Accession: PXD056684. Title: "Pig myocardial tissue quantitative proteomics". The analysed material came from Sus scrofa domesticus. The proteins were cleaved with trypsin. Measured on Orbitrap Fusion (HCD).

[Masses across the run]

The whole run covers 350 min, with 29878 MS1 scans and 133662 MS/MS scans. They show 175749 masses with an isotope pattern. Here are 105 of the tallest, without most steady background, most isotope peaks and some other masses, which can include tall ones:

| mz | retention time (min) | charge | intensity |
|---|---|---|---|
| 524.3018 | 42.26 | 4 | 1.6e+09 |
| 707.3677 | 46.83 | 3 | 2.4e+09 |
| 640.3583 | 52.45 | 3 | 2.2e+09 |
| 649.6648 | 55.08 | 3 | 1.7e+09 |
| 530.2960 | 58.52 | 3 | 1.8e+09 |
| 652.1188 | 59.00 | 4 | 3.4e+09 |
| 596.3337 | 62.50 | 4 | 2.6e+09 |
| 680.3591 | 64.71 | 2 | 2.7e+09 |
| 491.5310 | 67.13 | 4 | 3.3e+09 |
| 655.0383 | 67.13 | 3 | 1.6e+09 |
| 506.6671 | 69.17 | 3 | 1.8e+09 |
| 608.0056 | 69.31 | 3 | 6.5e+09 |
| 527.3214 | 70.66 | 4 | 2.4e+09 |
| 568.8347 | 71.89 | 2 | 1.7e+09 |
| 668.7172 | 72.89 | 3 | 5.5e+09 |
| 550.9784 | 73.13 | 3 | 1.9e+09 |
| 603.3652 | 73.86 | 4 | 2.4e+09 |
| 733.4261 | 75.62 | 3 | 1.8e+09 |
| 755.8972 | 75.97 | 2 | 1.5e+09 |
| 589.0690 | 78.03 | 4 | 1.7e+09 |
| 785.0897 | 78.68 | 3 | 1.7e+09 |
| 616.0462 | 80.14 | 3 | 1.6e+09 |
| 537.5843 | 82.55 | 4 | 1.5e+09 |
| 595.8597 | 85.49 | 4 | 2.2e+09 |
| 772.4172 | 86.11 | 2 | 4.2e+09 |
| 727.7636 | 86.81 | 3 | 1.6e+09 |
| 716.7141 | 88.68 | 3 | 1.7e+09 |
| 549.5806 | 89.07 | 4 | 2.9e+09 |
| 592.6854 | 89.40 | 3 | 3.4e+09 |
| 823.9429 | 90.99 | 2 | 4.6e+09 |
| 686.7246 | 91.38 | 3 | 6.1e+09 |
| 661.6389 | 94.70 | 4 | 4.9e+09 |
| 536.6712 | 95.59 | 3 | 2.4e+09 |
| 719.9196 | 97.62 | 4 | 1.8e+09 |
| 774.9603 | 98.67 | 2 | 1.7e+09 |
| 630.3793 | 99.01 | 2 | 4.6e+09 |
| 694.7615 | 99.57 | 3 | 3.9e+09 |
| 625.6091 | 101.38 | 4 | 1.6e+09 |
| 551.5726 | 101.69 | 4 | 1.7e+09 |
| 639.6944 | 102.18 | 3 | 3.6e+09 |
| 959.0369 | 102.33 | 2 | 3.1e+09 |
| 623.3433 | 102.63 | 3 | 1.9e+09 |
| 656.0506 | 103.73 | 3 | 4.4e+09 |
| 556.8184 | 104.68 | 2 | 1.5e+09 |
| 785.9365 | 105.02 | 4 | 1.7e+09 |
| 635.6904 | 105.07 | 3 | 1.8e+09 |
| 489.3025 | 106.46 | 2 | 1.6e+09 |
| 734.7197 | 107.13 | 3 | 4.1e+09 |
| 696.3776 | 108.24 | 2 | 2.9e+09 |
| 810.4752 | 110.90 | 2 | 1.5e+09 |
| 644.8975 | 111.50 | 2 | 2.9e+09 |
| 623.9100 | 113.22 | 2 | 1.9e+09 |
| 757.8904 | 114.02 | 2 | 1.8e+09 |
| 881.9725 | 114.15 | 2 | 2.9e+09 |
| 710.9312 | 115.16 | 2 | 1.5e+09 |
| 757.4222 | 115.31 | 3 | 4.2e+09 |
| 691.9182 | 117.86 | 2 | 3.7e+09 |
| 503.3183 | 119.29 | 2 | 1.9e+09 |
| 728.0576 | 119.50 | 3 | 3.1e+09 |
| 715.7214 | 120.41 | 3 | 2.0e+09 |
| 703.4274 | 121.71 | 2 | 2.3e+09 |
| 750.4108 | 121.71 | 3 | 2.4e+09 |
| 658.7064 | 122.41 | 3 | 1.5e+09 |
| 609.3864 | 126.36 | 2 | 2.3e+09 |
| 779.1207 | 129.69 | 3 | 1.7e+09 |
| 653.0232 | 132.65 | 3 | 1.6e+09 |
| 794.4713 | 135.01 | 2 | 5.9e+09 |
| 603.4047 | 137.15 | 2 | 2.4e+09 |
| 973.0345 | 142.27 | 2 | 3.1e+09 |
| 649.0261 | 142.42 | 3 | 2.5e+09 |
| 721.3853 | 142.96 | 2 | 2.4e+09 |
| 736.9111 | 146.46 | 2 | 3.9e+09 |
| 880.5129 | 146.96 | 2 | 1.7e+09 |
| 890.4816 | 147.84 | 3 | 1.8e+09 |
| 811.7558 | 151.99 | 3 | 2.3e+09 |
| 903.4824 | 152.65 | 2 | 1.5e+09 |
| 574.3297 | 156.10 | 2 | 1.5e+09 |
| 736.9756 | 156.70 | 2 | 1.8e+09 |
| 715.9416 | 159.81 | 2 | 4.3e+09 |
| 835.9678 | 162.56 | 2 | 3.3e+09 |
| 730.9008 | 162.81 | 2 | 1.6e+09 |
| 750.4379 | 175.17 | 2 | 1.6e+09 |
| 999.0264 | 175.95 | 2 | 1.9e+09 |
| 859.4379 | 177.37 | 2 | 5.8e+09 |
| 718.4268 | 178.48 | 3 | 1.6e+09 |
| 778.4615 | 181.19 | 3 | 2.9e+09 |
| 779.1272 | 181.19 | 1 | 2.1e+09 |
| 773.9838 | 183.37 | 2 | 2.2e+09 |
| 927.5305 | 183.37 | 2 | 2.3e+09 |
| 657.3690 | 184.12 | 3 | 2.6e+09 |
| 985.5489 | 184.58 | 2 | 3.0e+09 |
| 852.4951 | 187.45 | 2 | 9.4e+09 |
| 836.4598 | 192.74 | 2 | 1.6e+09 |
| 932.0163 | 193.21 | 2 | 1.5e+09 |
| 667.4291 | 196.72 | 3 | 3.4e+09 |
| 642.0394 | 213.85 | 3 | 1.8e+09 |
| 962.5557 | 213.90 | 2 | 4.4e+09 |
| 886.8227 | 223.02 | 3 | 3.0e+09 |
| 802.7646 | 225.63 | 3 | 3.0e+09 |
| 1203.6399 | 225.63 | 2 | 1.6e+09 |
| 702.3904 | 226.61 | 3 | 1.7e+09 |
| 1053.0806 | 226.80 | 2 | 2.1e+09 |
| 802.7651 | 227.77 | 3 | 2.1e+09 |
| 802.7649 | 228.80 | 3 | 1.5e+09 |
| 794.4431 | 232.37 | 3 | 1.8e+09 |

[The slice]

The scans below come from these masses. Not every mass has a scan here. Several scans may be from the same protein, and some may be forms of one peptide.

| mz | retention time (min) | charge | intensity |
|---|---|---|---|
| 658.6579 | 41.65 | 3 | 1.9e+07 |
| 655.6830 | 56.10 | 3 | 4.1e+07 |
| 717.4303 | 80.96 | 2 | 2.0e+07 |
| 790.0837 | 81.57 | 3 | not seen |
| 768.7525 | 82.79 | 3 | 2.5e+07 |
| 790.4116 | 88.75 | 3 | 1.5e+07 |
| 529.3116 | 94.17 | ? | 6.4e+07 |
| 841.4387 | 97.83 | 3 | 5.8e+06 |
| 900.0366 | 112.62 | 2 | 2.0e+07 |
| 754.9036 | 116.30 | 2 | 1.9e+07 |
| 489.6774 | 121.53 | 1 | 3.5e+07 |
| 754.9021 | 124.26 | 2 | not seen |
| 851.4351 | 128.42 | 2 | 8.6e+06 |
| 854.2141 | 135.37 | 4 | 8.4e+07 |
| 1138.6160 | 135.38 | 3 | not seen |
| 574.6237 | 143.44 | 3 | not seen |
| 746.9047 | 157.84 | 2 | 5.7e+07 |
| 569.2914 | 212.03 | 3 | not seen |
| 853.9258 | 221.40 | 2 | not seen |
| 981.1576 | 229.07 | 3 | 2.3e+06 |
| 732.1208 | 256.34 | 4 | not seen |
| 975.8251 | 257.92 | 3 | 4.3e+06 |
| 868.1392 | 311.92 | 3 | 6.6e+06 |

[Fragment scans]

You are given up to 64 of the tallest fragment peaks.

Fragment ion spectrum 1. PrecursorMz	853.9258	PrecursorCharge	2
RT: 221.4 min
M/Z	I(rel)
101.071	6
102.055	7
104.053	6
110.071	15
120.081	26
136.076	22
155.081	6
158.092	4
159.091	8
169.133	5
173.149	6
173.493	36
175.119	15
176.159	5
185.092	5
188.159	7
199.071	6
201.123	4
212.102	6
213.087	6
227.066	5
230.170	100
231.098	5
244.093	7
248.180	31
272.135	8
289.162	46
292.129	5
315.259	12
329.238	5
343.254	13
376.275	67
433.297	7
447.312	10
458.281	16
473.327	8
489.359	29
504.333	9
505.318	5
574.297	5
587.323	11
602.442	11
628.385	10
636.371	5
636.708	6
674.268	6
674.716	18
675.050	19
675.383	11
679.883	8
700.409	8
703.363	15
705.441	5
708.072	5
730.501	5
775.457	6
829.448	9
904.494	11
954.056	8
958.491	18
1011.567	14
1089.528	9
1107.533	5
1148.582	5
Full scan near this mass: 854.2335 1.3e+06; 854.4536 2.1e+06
Fragment annotation:
175.119,y1 +R
289.162,y2 +N
343.254,b1 +[TMT6plex]-I
458.281,b2 +D
587.323,b3 +E
700.409,b4 +L
829.448,b5 +E
958.491,b6 +E
1089.528,b7 +M
158.092,y1-NH3
272.135,y2-NH3
315.259,a1
102.055,imm E
104.053,imm M
230.170,intact tag
Candidates:
* [TMT6plex]-IDELEEMLTN[Deamidated]NR 0.99

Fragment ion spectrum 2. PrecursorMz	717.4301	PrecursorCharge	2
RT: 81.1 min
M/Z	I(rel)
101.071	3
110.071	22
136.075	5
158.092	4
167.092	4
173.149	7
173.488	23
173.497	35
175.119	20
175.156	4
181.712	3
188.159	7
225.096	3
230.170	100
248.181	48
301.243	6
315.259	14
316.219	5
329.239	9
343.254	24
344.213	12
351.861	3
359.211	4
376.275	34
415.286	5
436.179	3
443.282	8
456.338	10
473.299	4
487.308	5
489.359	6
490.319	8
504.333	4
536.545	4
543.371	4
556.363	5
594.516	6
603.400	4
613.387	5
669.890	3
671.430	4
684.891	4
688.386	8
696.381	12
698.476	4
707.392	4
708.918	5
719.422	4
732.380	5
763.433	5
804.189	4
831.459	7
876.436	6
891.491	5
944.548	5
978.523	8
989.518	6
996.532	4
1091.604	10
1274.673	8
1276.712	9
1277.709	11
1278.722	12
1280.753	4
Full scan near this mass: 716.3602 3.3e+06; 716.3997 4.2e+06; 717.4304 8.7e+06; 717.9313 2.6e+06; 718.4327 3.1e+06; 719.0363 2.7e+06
Fragment annotation:
376.275,y1 +K[TMT6plex]
490.319,y2 +N
603.400,y3 +L
763.433,y4 +C[Carbamidomethyl]
891.491,y5 +Q
978.523,y6 +S
1091.604,y7 +I
343.254,b1 +[TMT6plex]-I
456.338,b2 +I
543.371,b3 +S
671.430,b4 +Q
831.459,b5 +C[Carbamidomethyl]
944.548,b6 +L
315.259,a1
708.918,p-NH3 2+
101.071,imm Q
230.170,intact tag
Candidates:
* [TMT6plex]-IISQC[Carbamidomethyl]LNK[TMT6plex] 0.99

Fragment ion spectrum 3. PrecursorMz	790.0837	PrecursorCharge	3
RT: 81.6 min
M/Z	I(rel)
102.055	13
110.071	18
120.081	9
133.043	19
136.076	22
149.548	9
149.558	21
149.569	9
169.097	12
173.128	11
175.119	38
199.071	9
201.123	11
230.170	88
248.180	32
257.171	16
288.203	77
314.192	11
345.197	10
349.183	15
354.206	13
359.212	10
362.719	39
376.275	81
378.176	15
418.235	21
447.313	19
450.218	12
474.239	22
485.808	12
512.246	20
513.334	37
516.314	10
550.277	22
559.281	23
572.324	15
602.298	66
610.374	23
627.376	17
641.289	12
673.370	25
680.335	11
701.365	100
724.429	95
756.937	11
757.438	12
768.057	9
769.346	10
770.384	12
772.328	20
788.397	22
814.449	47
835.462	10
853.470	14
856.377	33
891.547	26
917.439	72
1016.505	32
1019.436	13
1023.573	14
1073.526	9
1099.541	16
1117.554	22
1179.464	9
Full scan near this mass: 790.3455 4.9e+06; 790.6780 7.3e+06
Fragment annotation:
376.275,y1 +K[TMT6plex]
513.334,y2 +H
257.171,y2 2+
627.376,y3 +N
314.192,y3 2+
724.429,y4 +P
362.719,y4 2+
853.470,y5 +E
1023.573,y7 +GL
572.324,b4
701.365,b5 +E
788.397,b6 +S
917.439,b7 +E
1016.505,b8 +V
1117.554,b9 +T
354.206,y4-NH3 2+
835.462,y5-H2O
418.235,y5-H2O 2+
770.384,b6-H2O
1099.541,b9-H2O
673.370,a5
173.128,int. VT-CO
201.123,int. VT
102.055,imm E
110.071,imm H
230.170,intact tag
Candidates:
* [TMT6plex]-VGGEESEVTVEGLEPNHK[TMT6plex] 0.99
Looks chimeric with: [TMT6plex]-EDQVLC[Carbamidomethyl]TDC[Carbamidomethyl]YSQEYSSR (3+, m/z 790.34): y1 175.119, y3 349.183, b2 474.239, y4 512.246, b3 602.298, y5 641.289, y6 769.346, b5 814.449, y7 856.377, y8 1019.436, y9 1179.464

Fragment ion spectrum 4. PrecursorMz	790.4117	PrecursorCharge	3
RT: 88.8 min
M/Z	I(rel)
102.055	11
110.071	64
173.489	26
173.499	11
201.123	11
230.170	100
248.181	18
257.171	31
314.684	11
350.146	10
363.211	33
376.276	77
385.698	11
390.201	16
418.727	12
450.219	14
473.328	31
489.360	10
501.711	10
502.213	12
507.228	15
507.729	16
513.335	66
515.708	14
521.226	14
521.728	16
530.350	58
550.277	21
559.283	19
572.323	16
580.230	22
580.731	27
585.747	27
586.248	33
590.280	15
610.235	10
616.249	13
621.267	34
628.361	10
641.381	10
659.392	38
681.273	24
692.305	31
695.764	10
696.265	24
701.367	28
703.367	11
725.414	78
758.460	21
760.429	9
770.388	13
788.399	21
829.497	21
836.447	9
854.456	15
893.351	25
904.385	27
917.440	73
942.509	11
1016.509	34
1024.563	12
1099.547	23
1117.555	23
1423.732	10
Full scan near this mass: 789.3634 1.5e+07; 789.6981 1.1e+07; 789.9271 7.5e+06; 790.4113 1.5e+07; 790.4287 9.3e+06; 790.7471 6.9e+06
Fragment annotation:
376.276,y1 +K[TMT6plex]
513.335,y2 +H
257.171,y2 2+
628.361,y3 +D
314.684,y3 2+
725.414,y4 +P
363.211,y4 2+
854.456,y5 +E
1024.563,y7 +GL
572.323,b4
701.367,b5 +E
788.399,b6 +S
917.440,b7 +E
1016.509,b8 +V
1117.555,b9 +T
836.447,y5-H2O
418.727,y5-H2O 2+
770.388,b6-H2O
1099.547,b9-H2O
201.123,int. VT
350.146,int. PDH
102.055,imm E
110.071,imm H
230.170,intact tag
Candidates:
* [TMT6plex]-VGGEESEVTVEGLEPDHK[TMT6plex] 0.99

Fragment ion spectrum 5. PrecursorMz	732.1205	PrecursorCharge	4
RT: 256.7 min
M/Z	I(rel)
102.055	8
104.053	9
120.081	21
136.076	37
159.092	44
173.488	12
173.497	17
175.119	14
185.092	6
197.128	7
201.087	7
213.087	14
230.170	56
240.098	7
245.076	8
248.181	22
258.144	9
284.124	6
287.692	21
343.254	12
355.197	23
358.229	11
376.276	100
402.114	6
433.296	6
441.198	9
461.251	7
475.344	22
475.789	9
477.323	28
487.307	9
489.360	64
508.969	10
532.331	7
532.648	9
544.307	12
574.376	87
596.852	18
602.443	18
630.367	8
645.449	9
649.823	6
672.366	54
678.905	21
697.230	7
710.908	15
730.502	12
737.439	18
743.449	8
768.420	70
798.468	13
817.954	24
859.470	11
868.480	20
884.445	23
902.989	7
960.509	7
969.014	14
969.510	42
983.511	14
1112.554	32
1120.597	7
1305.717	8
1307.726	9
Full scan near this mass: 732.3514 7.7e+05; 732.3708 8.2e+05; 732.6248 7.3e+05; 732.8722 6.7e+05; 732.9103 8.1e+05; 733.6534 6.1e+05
Fragment annotation:
376.276,y1 +K[TMT6plex]
477.323,y2 +T
574.376,y3 +P
287.692,y3 2+
737.439,y4 +Y
868.480,y5 +M
358.229,b1 +[TMT6plex]-Q
544.307,b2 +W
672.366,b3 +Q
884.445,b5 +PD
983.511,b6 +V
1112.554,b7 +E
185.092,int. PD-CO
201.087,int. AE
213.087,int. PD
441.198,int. PDVE
102.055,imm E
104.053,imm M
120.081,imm F
136.076,imm Y
159.092,imm W
230.170,intact tag
Candidates:
* [TMT6plex]-QWQPDVEWAEQFGGAVMYPTK[TMT6plex] 0.99

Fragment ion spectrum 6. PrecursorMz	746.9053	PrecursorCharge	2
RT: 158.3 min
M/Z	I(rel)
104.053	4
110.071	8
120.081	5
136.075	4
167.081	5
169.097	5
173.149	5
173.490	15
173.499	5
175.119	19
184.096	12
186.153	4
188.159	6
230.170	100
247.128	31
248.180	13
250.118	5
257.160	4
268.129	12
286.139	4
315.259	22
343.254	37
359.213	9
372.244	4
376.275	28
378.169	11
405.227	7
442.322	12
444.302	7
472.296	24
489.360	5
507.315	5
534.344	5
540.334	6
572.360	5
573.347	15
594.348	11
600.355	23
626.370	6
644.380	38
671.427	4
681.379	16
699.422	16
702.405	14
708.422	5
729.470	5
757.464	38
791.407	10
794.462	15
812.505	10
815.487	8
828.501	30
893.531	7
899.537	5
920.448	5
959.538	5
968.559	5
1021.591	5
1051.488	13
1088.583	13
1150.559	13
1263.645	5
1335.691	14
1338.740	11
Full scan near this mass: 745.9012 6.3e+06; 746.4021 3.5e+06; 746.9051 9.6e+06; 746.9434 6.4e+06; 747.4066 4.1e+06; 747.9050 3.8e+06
Fragment annotation:
175.119,y1 +R
405.227,y3 +MV
791.407,y7
920.448,y8 +E
1051.488,y9 +M
1150.559,y10 +V
343.254,b1 +[TMT6plex]-L
442.322,b2 +V
702.405,b4 +ME
815.487,b5 +L
959.538,b7 +SG
1088.583,b8 +E
257.160,y2-NH3
315.259,a1
104.053,imm M
230.170,intact tag
Candidates:
* [TMT6plex]-LVMELSGEMVR 0.99
Looks chimeric with: [TMT6plex]-LEQVLSSMK[TMT6plex] (2+, m/z 746.94): y1 376.275, b2 472.296, y2 507.315, y3 594.348, b3 600.355, y4 681.379, b4 699.422, y5 794.462, b5 812.505, y6 893.531, b6 899.537, y7 1021.591

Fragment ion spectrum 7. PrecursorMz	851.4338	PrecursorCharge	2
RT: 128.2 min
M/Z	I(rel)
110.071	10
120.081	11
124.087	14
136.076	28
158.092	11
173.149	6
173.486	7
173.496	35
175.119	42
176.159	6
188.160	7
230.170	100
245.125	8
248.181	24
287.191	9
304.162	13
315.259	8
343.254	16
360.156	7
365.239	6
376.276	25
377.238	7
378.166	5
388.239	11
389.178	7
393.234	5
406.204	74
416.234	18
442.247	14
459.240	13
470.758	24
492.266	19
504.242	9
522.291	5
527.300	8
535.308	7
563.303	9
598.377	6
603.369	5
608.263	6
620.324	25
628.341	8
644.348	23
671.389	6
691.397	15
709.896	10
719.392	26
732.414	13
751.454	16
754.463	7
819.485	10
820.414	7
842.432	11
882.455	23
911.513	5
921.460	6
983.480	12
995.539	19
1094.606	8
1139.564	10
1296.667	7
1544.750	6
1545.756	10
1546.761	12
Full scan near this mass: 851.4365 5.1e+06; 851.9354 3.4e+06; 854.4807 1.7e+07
Fragment annotation:
175.119,y1 +R
406.204,y4 +GSS
608.263,y6 +SD
820.414,y8 +LV
983.480,y9 +Y
1139.564,y11 +GV
287.191,b1 +[TMT6plex]-G
416.234,b2 +E
563.303,b3 +F
620.324,b4 +G
719.392,b5 +V
882.455,b6 +Y
995.539,b7 +L
1094.606,b8 +V
1296.667,b10 +SD
158.092,y1-NH3
245.125,y2-NH3
389.178,y4-NH3
388.239,a2
535.308,a3
691.397,a5
842.432,p-H2O 2+
120.081,imm F
136.076,imm Y
230.170,intact tag
Candidates:
* [TMT6plex]-GEFGVYLVSDGSSR 0.99

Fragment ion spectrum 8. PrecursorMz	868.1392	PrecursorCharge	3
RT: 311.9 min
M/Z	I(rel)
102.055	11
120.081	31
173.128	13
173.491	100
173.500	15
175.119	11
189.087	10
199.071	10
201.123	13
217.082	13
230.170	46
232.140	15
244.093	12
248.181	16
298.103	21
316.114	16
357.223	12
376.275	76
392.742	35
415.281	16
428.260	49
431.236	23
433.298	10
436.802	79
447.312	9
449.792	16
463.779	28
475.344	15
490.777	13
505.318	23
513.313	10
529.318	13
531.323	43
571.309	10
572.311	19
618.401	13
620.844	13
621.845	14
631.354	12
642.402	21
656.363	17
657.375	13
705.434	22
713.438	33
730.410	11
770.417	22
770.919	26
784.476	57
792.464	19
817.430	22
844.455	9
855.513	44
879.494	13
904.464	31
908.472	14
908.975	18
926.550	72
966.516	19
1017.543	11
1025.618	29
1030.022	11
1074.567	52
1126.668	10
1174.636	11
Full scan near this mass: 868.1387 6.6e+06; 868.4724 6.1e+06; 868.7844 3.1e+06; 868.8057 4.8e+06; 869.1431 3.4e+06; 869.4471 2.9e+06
Fragment annotation:
175.119,y1 +R
232.140,y2 +G
431.236,y4 +AQ
631.354,y6 +TV
817.430,y7 +W
904.464,y8 +S
1017.543,y9 +L
1074.567,y10 +G
529.318,b3 +[TMT6plex]-LGE
642.402,b4 +L
713.438,b5 +A
784.476,b6 +A
855.513,b7 +A
926.550,b8 +A
1025.618,b9 +V
1126.668,b10 +T
102.055,imm E
230.170,intact tag
Candidates:
* [TMT6plex]-LGELAAAAVTSDTVGLSWTVAQGR 0.99

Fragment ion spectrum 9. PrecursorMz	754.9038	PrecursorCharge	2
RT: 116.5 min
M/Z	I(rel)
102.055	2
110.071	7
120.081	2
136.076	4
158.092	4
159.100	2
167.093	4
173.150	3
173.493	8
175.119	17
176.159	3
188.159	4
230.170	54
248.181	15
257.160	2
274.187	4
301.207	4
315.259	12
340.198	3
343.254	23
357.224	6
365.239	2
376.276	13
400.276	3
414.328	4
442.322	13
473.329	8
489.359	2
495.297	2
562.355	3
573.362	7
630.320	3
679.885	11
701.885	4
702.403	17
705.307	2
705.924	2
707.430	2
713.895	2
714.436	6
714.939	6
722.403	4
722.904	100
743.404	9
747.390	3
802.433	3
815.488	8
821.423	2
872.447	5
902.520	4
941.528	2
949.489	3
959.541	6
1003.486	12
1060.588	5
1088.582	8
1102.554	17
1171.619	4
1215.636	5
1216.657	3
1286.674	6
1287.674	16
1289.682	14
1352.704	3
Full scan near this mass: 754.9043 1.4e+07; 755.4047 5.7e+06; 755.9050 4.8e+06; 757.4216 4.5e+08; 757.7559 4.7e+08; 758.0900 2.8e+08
Compared with scan 6, this peptide measures about 16.00 Da heavier. Recurring here: that scan's b1, b2, b4, b5, b7, b8 and y1.
Fragment annotation:
175.119,y1 +R
274.187,y2 +V
343.254,b1 +[TMT6plex]-L
442.322,b2 +V
573.362,b3 +M
702.403,b4 +E
815.488,b5 +L
902.520,b6 +S
959.541,b7 +G
1088.582,b8 +E
158.092,y1-NH3
257.160,y2-NH3
357.224,y3-CH4SO
630.320,y6-CH4SO
743.404,y7-CH4SO
872.447,y8-CH4SO
1003.486,y9-CH4SO
1102.554,y10-CH4SO
941.528,b7-H2O
1171.619,b9-CH4SO
315.259,a1
414.328,a2
1060.588,a8
722.904,p-CH4SO 2+
102.055,imm E
230.170,intact tag
Candidates:
* [TMT6plex]-LVMELSGEM[Oxidation]VR 0.99

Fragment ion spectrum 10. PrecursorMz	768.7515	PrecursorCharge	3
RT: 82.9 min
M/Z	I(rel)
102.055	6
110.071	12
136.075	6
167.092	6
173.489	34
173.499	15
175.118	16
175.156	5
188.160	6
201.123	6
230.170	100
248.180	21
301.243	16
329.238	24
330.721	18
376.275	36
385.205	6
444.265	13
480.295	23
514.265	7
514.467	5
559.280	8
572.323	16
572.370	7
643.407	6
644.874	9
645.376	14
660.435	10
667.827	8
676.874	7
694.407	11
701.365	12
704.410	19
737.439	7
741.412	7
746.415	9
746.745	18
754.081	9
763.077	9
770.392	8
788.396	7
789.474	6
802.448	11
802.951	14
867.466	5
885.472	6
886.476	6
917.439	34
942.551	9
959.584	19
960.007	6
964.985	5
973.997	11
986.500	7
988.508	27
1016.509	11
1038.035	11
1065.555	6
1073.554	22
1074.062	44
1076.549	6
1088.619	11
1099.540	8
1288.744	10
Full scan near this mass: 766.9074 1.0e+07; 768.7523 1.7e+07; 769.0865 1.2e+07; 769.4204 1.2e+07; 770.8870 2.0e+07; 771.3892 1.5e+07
Fragment annotation:
376.275,y1 +K[TMT6plex]
660.435,y4 +AGR
330.721,y4 2+
789.474,y5 +E
959.584,y7 +GL
480.295,y7 2+
1088.619,y8 +E
1288.744,y10 +TV
644.874,y10 2+
694.407,y11 2+ +V
802.448,y13 2+ +SE
960.007,y16 2+ +GEE
988.508,y17 2+ +G
329.238,b1 +[TMT6plex]-V
572.323,b4 +GGE
701.365,b5 +E
788.396,b6 +S
917.439,b7 +E
1016.509,b8 +V
964.985,b17 2+
572.370,y3-NH3
643.407,y4-NH3
942.551,y7-NH3
770.392,b6-H2O
1099.540,b9-H2O
301.243,a1
763.077,p-NH3 3+
201.123,int. VT
102.055,imm E
230.170,intact tag
645.376,y10 2+ iso1
802.951,y13 2+ iso1
Candidates:
* [TMT6plex]-VGGEESEVTVEGLEAGRK[TMT6plex] 0.99

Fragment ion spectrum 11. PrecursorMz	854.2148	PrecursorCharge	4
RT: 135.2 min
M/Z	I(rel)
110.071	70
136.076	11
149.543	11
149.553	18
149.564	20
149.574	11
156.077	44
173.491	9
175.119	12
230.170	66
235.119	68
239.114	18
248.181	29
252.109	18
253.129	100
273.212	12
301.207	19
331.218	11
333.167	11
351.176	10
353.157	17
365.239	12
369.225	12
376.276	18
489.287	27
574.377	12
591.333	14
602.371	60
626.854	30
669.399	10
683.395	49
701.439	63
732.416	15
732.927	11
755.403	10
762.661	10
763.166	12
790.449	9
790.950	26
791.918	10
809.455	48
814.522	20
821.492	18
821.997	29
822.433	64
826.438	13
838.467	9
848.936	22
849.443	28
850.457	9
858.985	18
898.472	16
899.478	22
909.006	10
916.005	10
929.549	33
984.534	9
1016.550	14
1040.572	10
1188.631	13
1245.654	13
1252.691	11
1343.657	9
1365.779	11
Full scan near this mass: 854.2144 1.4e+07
Fragment annotation: none
Candidates: none found

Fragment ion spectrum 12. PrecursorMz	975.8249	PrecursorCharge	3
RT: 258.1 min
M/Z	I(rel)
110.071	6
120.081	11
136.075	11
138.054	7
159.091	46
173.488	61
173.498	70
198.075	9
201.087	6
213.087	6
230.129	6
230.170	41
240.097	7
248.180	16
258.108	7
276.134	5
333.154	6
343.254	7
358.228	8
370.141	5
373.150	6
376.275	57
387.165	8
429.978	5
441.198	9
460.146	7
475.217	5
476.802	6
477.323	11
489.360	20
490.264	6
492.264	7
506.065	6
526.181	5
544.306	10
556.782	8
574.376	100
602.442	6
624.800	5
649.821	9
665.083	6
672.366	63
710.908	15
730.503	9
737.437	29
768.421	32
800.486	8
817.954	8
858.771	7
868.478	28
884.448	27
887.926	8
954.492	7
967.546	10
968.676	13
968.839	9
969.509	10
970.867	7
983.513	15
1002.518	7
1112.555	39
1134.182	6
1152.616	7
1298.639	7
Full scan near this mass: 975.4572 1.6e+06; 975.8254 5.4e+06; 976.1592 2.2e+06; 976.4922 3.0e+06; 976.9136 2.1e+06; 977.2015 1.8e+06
The same neutral mass as scan 5, at another charge. Recurring here: scan 5's b5, b6, b7, y1, y2, y3, y4 and y5.
Fragment annotation:
376.275,y1 +K[TMT6plex]
477.323,y2 +T
574.376,y3 +P
737.437,y4 +Y
868.478,y5 +M
967.546,y6 +V
358.228,b1 +[TMT6plex]-Q
544.306,b2 +W
672.366,b3 +Q
884.448,b5 +PD
983.513,b6 +V
1112.555,b7 +E
1298.639,b8 +W
201.087,int. AE
213.087,int. PD
240.097,int. EQ-H2O
258.108,int. EQ
276.134,int. QF
333.154,int. QFG
387.165,int. EWA
441.198,int. PDVE
120.081,imm F
136.075,imm Y
159.091,imm W
230.170,intact tag
Candidates:
* [TMT6plex]-QWQPDVEWAEQFGGAVMYPTK[TMT6plex] 0.99

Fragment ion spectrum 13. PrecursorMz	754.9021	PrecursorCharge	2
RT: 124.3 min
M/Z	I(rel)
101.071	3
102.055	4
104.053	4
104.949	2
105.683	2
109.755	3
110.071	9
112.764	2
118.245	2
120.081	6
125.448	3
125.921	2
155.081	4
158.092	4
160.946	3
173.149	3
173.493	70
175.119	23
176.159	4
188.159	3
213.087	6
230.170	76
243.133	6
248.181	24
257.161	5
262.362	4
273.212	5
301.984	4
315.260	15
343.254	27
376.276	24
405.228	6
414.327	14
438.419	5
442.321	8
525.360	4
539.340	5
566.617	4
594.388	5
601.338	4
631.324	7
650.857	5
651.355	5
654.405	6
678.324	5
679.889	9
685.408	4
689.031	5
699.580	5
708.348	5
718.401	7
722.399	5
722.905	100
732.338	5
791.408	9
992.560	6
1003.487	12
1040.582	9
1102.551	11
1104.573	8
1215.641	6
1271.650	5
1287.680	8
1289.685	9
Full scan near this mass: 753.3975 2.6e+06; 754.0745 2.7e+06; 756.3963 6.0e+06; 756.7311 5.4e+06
The same precursor as scan 9, but 8 min later. A modification may sit on another residue here, which would move the fragments between the two sites. Shared peaks include that scan's b1, b2 and y1.
Fragment annotation:
175.119,y1 +R
405.228,y3 +MV
678.324,y6 +SGE
791.408,y7 +L
343.254,b1 +[TMT6plex]-L
442.321,b2 +V
718.401,b4 +M[Oxidation]E
1104.573,b8
158.092,y1-NH3
257.161,y2-NH3
1003.487,y9-CH4SO
1102.551,y10-CH4SO
525.360,b3-CH4SO
654.405,b4-CH4SO
1040.582,b8-CH4SO
315.260,a1
414.327,a2
722.905,p-CH4SO 2+
102.055,imm E
104.053,imm M
230.170,intact tag
Candidates:
* [TMT6plex]-LVM[Oxidation]ELSGEMVR 0.99

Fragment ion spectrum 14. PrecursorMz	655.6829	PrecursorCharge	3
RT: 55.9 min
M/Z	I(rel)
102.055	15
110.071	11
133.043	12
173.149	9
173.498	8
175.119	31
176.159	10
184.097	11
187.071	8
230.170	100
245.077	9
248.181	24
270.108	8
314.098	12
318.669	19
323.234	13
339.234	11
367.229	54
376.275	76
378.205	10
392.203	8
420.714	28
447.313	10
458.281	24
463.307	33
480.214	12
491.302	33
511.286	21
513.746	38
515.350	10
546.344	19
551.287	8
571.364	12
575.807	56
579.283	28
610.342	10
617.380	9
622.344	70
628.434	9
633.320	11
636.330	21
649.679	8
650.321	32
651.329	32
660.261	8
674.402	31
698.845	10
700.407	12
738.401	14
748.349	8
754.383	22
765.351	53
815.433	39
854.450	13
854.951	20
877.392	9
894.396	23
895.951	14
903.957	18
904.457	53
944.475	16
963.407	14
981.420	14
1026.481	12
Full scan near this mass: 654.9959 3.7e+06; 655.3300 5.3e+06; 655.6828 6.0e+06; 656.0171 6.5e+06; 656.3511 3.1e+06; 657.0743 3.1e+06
Fragment annotation: none
Candidates: no confident match

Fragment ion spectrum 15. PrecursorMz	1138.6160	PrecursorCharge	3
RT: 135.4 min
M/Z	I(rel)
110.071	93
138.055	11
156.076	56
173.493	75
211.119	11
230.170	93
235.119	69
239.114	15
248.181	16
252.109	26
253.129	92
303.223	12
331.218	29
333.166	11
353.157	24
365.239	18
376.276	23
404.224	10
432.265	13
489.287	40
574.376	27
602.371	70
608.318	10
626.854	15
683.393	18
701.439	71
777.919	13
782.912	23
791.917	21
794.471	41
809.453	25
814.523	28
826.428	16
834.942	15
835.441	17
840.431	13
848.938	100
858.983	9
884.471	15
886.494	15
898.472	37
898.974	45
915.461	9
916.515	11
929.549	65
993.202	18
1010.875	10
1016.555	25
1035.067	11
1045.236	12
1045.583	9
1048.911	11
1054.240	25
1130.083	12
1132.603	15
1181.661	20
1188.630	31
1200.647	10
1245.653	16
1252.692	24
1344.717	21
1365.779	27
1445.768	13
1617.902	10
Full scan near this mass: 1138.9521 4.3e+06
Fragment annotation:
331.218,y2 +RR
432.265,y3 +T
608.318,b4
1200.647,b19 2+
1132.603,p-H2O 3+
110.071,imm H
230.170,intact tag
Candidates:
* [TMT6plex]-GFSSSAVK[TMT6plex]VSLDLHPDGFPHPQGYTRR 0.25
* [TMT6plex]-TQFLM[Oxidation]AVFQATSQIQQHERK[TMT6plex]IMFR with an M+1 precursor 0.10
* [TMT6plex]-TQFLMAVFQATSQIQQHERK[TMT6plex]IM[Oxidation]FR with an M+1 precursor 0.10
* something unlisted 0.55

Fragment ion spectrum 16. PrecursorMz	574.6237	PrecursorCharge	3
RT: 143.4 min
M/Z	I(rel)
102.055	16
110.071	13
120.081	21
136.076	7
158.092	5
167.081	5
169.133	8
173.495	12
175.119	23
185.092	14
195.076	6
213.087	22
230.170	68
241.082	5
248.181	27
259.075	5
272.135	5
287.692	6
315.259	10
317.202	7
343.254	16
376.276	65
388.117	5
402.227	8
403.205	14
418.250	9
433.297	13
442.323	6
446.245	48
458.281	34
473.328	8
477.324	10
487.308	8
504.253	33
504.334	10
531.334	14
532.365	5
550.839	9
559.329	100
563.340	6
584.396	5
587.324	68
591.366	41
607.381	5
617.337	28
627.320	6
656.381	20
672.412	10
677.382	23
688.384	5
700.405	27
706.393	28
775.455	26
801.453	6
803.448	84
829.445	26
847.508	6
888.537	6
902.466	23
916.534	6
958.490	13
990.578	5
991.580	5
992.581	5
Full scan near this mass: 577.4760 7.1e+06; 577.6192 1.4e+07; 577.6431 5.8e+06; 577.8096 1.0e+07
Relative to scan 1, the neutral mass is about 15.01 Da heavier. The peaks in common include scan 1's b1, b2, b3, b4, b5, b6 and y1.
Fragment annotation:
175.119,y1 +R
403.205,y3 +NN
504.253,y4 +T
617.337,y5 +L
343.254,b1 +[TMT6plex]-I
458.281,b2 +D
587.324,b3 +E
700.405,b4 +L
829.445,b5 +E
958.490,b6 +E
158.092,y1-NH3
272.135,y2-NH3
315.259,a1
559.329,a3
672.412,a4
801.453,a5
102.055,imm E
230.170,intact tag
Candidates:
* [TMT6plex]-IDELEEM[Oxidation]LTNNR 0.99
Looks chimeric with: [TMT6plex]-SELPFLPDSQK[TMT6plex] (3+, m/z 573.66): y1 376.276, b2 446.245, y2 504.334, y3 591.366, b4 656.381, y4 706.393, b5 803.448, b6 916.534

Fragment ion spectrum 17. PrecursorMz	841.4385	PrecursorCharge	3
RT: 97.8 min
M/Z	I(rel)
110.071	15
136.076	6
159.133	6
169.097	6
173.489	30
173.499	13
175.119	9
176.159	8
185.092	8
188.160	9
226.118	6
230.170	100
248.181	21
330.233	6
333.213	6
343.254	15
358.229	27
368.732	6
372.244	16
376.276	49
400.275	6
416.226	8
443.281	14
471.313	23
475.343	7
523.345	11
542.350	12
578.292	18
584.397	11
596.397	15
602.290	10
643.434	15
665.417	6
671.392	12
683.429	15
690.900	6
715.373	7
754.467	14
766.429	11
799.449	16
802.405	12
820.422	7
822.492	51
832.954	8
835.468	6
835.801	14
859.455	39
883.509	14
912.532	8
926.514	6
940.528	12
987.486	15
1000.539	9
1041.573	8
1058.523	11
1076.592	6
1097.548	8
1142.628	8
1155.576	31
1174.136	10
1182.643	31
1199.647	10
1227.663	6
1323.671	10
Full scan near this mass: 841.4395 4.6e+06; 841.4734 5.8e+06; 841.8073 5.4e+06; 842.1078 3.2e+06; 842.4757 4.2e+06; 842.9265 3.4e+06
Fragment annotation:
175.119,y1 +R
416.226,y4 +SGP
602.290,y6 +GE
715.373,y7 +L
802.405,y8 +S
987.486,y10 +GQ
1058.523,y11 +A
1155.576,y12 +P
578.292,y12 2+
1323.671,y14 +PA
343.254,b1 +[TMT6plex]-L
400.275,b2 +G
596.397,b4 +PV
683.429,b5 +S
754.467,b6 +A
883.509,b7 +E
940.528,b8 +G
1041.573,b9 +T
1142.628,b10 +T
1199.647,b11 +G
665.417,b5-H2O
912.532,a8
226.118,int. GPA
230.170,intact tag
Candidates:
* [TMT6plex]-LGPVSAEGTTGPAPAGQSLGESGPR 0.99

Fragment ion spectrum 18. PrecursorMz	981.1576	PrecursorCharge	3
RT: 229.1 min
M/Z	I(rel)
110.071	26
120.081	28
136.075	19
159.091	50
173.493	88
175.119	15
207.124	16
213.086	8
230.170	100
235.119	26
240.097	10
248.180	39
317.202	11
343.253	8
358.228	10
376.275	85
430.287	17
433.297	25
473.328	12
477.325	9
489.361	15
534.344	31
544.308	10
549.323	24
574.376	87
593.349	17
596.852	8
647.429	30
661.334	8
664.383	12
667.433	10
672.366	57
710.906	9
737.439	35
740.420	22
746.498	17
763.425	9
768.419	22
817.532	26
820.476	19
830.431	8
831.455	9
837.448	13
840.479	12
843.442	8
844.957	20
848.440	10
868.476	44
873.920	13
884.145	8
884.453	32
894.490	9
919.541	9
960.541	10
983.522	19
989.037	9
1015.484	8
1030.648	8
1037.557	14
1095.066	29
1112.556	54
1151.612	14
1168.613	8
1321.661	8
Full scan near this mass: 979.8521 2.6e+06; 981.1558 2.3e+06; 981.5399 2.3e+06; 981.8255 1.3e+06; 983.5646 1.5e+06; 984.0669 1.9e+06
Compared with scan 5, this peptide measures about 16.00 Da heavier. The peaks in common include that scan's b3, b5, b6, b7, y1, y2, y3 and y4.
Fragment annotation:
376.275,y1 +K[TMT6plex]
477.325,y2 +T
574.376,y3 +P
737.439,y4 +Y
1168.613,y9
358.228,b1 +[TMT6plex]-Q
544.308,b2 +W
672.366,b3 +Q
884.453,b5 +PD
983.522,b6 +V
1112.556,b7 +E
820.476,y5-CH4SO
919.541,y6-CH4SO
1037.557,y7-NH3
120.081,imm F
136.075,imm Y
159.091,imm W
230.170,intact tag
Candidates:
* [TMT6plex]-QWQPDVEWAEQFGGAVM[Oxidation]YPTK[TMT6plex] 0.98

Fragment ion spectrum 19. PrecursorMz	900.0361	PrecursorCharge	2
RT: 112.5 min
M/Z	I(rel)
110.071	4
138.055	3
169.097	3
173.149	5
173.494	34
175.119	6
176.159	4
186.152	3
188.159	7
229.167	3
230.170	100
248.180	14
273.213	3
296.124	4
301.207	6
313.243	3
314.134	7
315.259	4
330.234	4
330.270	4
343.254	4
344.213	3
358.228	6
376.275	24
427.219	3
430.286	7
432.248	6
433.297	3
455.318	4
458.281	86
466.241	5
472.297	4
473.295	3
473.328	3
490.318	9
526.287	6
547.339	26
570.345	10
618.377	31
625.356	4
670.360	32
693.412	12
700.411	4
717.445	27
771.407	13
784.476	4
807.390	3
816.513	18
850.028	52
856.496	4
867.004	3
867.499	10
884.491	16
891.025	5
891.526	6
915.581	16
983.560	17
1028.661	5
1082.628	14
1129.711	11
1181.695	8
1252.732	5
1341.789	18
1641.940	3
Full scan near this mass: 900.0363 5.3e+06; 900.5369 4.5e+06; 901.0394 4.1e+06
Fragment annotation:
376.275,y1 +K[TMT6plex]
490.318,y2 +N
618.377,y3 +Q
915.581,y6 +ALI
1028.661,y7 +L
343.254,b1 +[TMT6plex]-I
472.297,b2 +E
473.295,y2-NH3
315.259,a1
891.526,p-NH3 2+
230.170,intact tag
Candidates:
* [TMT6plex]-IEQNGLALIQNK[TMT6plex] 0.90

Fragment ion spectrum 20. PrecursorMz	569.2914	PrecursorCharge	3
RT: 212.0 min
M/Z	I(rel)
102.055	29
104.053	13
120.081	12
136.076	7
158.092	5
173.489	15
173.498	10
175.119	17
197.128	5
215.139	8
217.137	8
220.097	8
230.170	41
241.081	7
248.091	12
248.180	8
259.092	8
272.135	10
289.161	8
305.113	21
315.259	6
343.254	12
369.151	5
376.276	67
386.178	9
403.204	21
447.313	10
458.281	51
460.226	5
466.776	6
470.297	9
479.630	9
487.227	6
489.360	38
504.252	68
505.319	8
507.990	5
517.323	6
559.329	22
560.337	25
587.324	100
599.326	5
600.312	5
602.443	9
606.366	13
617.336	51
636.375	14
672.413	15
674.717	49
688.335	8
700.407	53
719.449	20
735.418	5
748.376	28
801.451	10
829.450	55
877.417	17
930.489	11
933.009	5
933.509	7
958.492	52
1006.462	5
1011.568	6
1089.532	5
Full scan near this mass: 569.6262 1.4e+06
Compared with scan 1, the neutral mass is about 0.98 Da lighter. Shared peaks include that scan's b2, b3, b4, b5, b6, b7, y1 and y2.
Fragment annotation:
175.119,y1 +R
289.161,y2 +N
403.204,y3 +N
504.252,y4 +T
617.336,y5 +L
748.376,y6 +M
877.417,y7 +E
1006.462,y8 +E
343.254,b1 +[TMT6plex]-I
458.281,b2 +D
587.324,b3 +E
700.407,b4 +L
829.450,b5 +E
958.492,b6 +E
1089.532,b7 +M
158.092,y1-NH3
272.135,y2-NH3
386.178,y3-NH3
487.227,y4-NH3
599.326,y5-H2O
600.312,y5-NH3
315.259,a1
559.329,a3
672.413,a4
801.451,a5
197.128,int. LT-H2O
215.139,int. LT
241.081,int. EE-H2O
259.092,int. EE
102.055,imm E
104.053,imm M
230.170,intact tag
Candidates:
* [TMT6plex]-IDELEEMLTNNR 0.99

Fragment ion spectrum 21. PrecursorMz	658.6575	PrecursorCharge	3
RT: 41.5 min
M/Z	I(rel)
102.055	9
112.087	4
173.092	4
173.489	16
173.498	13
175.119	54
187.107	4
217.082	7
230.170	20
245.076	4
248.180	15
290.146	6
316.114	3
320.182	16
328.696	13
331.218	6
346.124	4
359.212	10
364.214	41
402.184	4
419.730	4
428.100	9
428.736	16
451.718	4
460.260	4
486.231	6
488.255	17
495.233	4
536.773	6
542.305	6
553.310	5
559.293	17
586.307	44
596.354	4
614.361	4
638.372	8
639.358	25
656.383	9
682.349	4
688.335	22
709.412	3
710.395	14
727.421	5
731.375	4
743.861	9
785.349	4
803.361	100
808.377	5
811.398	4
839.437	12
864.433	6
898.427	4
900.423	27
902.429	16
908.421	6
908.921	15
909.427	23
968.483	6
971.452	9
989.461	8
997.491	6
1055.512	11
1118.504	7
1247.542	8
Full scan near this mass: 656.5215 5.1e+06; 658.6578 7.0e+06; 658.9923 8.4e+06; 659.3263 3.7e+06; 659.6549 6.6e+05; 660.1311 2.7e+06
Fragment annotation: none
Candidates: no peptide assigned

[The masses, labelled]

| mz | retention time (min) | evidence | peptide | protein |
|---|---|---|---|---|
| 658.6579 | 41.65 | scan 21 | unlabelled | - |
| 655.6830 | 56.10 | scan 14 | unlabelled | - |
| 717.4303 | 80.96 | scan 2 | [TMT6plex]-IISQC[Carbamidomethyl]LNK[TMT6plex] | NADH dehydrogenase [ubiquinone] iron-sulfur protein 2, mitochondrial (A0A480XQH6) |
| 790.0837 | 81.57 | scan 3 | [TMT6plex]-VGGEESEVTVEGLEPNHK[TMT6plex] | TNXB |
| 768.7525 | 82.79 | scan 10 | [TMT6plex]-VGGEESEVTVEGLEAGRK[TMT6plex] | TNXB |
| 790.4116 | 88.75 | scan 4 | [TMT6plex]-VGGEESEVTVEGLEPDHK[TMT6plex] | TNXB |
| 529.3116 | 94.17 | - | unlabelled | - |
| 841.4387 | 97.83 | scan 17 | [TMT6plex]-LGPVSAEGTTGPAPAGQSLGESGPR | TNXB |
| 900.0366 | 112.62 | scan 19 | [TMT6plex]-IEQNGLALIQNK[TMT6plex] | Nesprin-1 (A0A8D0TZC1) |
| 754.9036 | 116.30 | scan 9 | [TMT6plex]-LVMELSGEM[Oxidation]VR | NADH dehydrogenase [ubiquinone] iron-sulfur protein 2, mitochondrial (A0A480XQH6) |
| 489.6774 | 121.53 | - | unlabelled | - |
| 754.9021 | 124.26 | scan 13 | [TMT6plex]-LVM[Oxidation]ELSGEMVR | NADH dehydrogenase [ubiquinone] iron-sulfur protein 2, mitochondrial (A0A480XQH6) |
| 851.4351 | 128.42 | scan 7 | [TMT6plex]-GEFGVYLVSDGSSR | NADH dehydrogenase [ubiquinone] iron-sulfur protein 2, mitochondrial (A0A480XQH6) |
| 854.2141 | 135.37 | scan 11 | unlabelled | - |
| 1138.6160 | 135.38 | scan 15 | [TMT6plex]-GFSSSAVK[TMT6plex]VSLDLHPDGFPHPQGYTRR (only a guess) | - |
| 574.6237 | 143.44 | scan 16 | [TMT6plex]-IDELEEM[Oxidation]LTNNR | NADH dehydrogenase [ubiquinone] iron-sulfur protein 2, mitochondrial (A0A480XQH6) |
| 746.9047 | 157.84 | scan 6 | [TMT6plex]-LVMELSGEMVR | NADH dehydrogenase [ubiquinone] iron-sulfur protein 2, mitochondrial (A0A480XQH6) |
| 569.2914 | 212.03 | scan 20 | [TMT6plex]-IDELEEMLTNNR | NADH dehydrogenase [ubiquinone] iron-sulfur protein 2, mitochondrial (A0A480XQH6) |
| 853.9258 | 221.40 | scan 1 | [TMT6plex]-IDELEEMLTN[Deamidated]NR | NADH dehydrogenase [ubiquinone] iron-sulfur protein 2, mitochondrial (A0A480XQH6) |
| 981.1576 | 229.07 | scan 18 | [TMT6plex]-QWQPDVEWAEQFGGAVM[Oxidation]YPTK[TMT6plex] | NADH dehydrogenase [ubiquinone] iron-sulfur protein 2, mitochondrial (A0A480XQH6) |
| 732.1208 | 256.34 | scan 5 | [TMT6plex]-QWQPDVEWAEQFGGAVMYPTK[TMT6plex] | NADH dehydrogenase [ubiquinone] iron-sulfur protein 2, mitochondrial (A0A480XQH6) |
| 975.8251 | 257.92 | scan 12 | [TMT6plex]-QWQPDVEWAEQFGGAVMYPTK[TMT6plex] | NADH dehydrogenase [ubiquinone] iron-sulfur protein 2, mitochondrial (A0A480XQH6) |
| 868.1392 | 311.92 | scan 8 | [TMT6plex]-LGELAAAAVTSDTVGLSWTVAQGR | TNXB |

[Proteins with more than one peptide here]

- Scans 1, 2, 5, 6, 7, 9, 12, 13, 16, 18 and 20: 5 peptides of NADH dehydrogenase [ubiquinone] iron-sulfur protein 2, mitochondrial (A0A480XQH6). These scans cover residues 91-111, 152-162, 310-321, 398-405 and 460-473 of its 518 residues.
- Scans 3, 4, 8, 10 and 17: 5 peptides of Tenascin XB (TNXB, A0A8D1X522). These scans cover residues 2236-2253, 2664-2681, 2773-2790, 3156-3179 and 3527-3551 of its 4138 residues.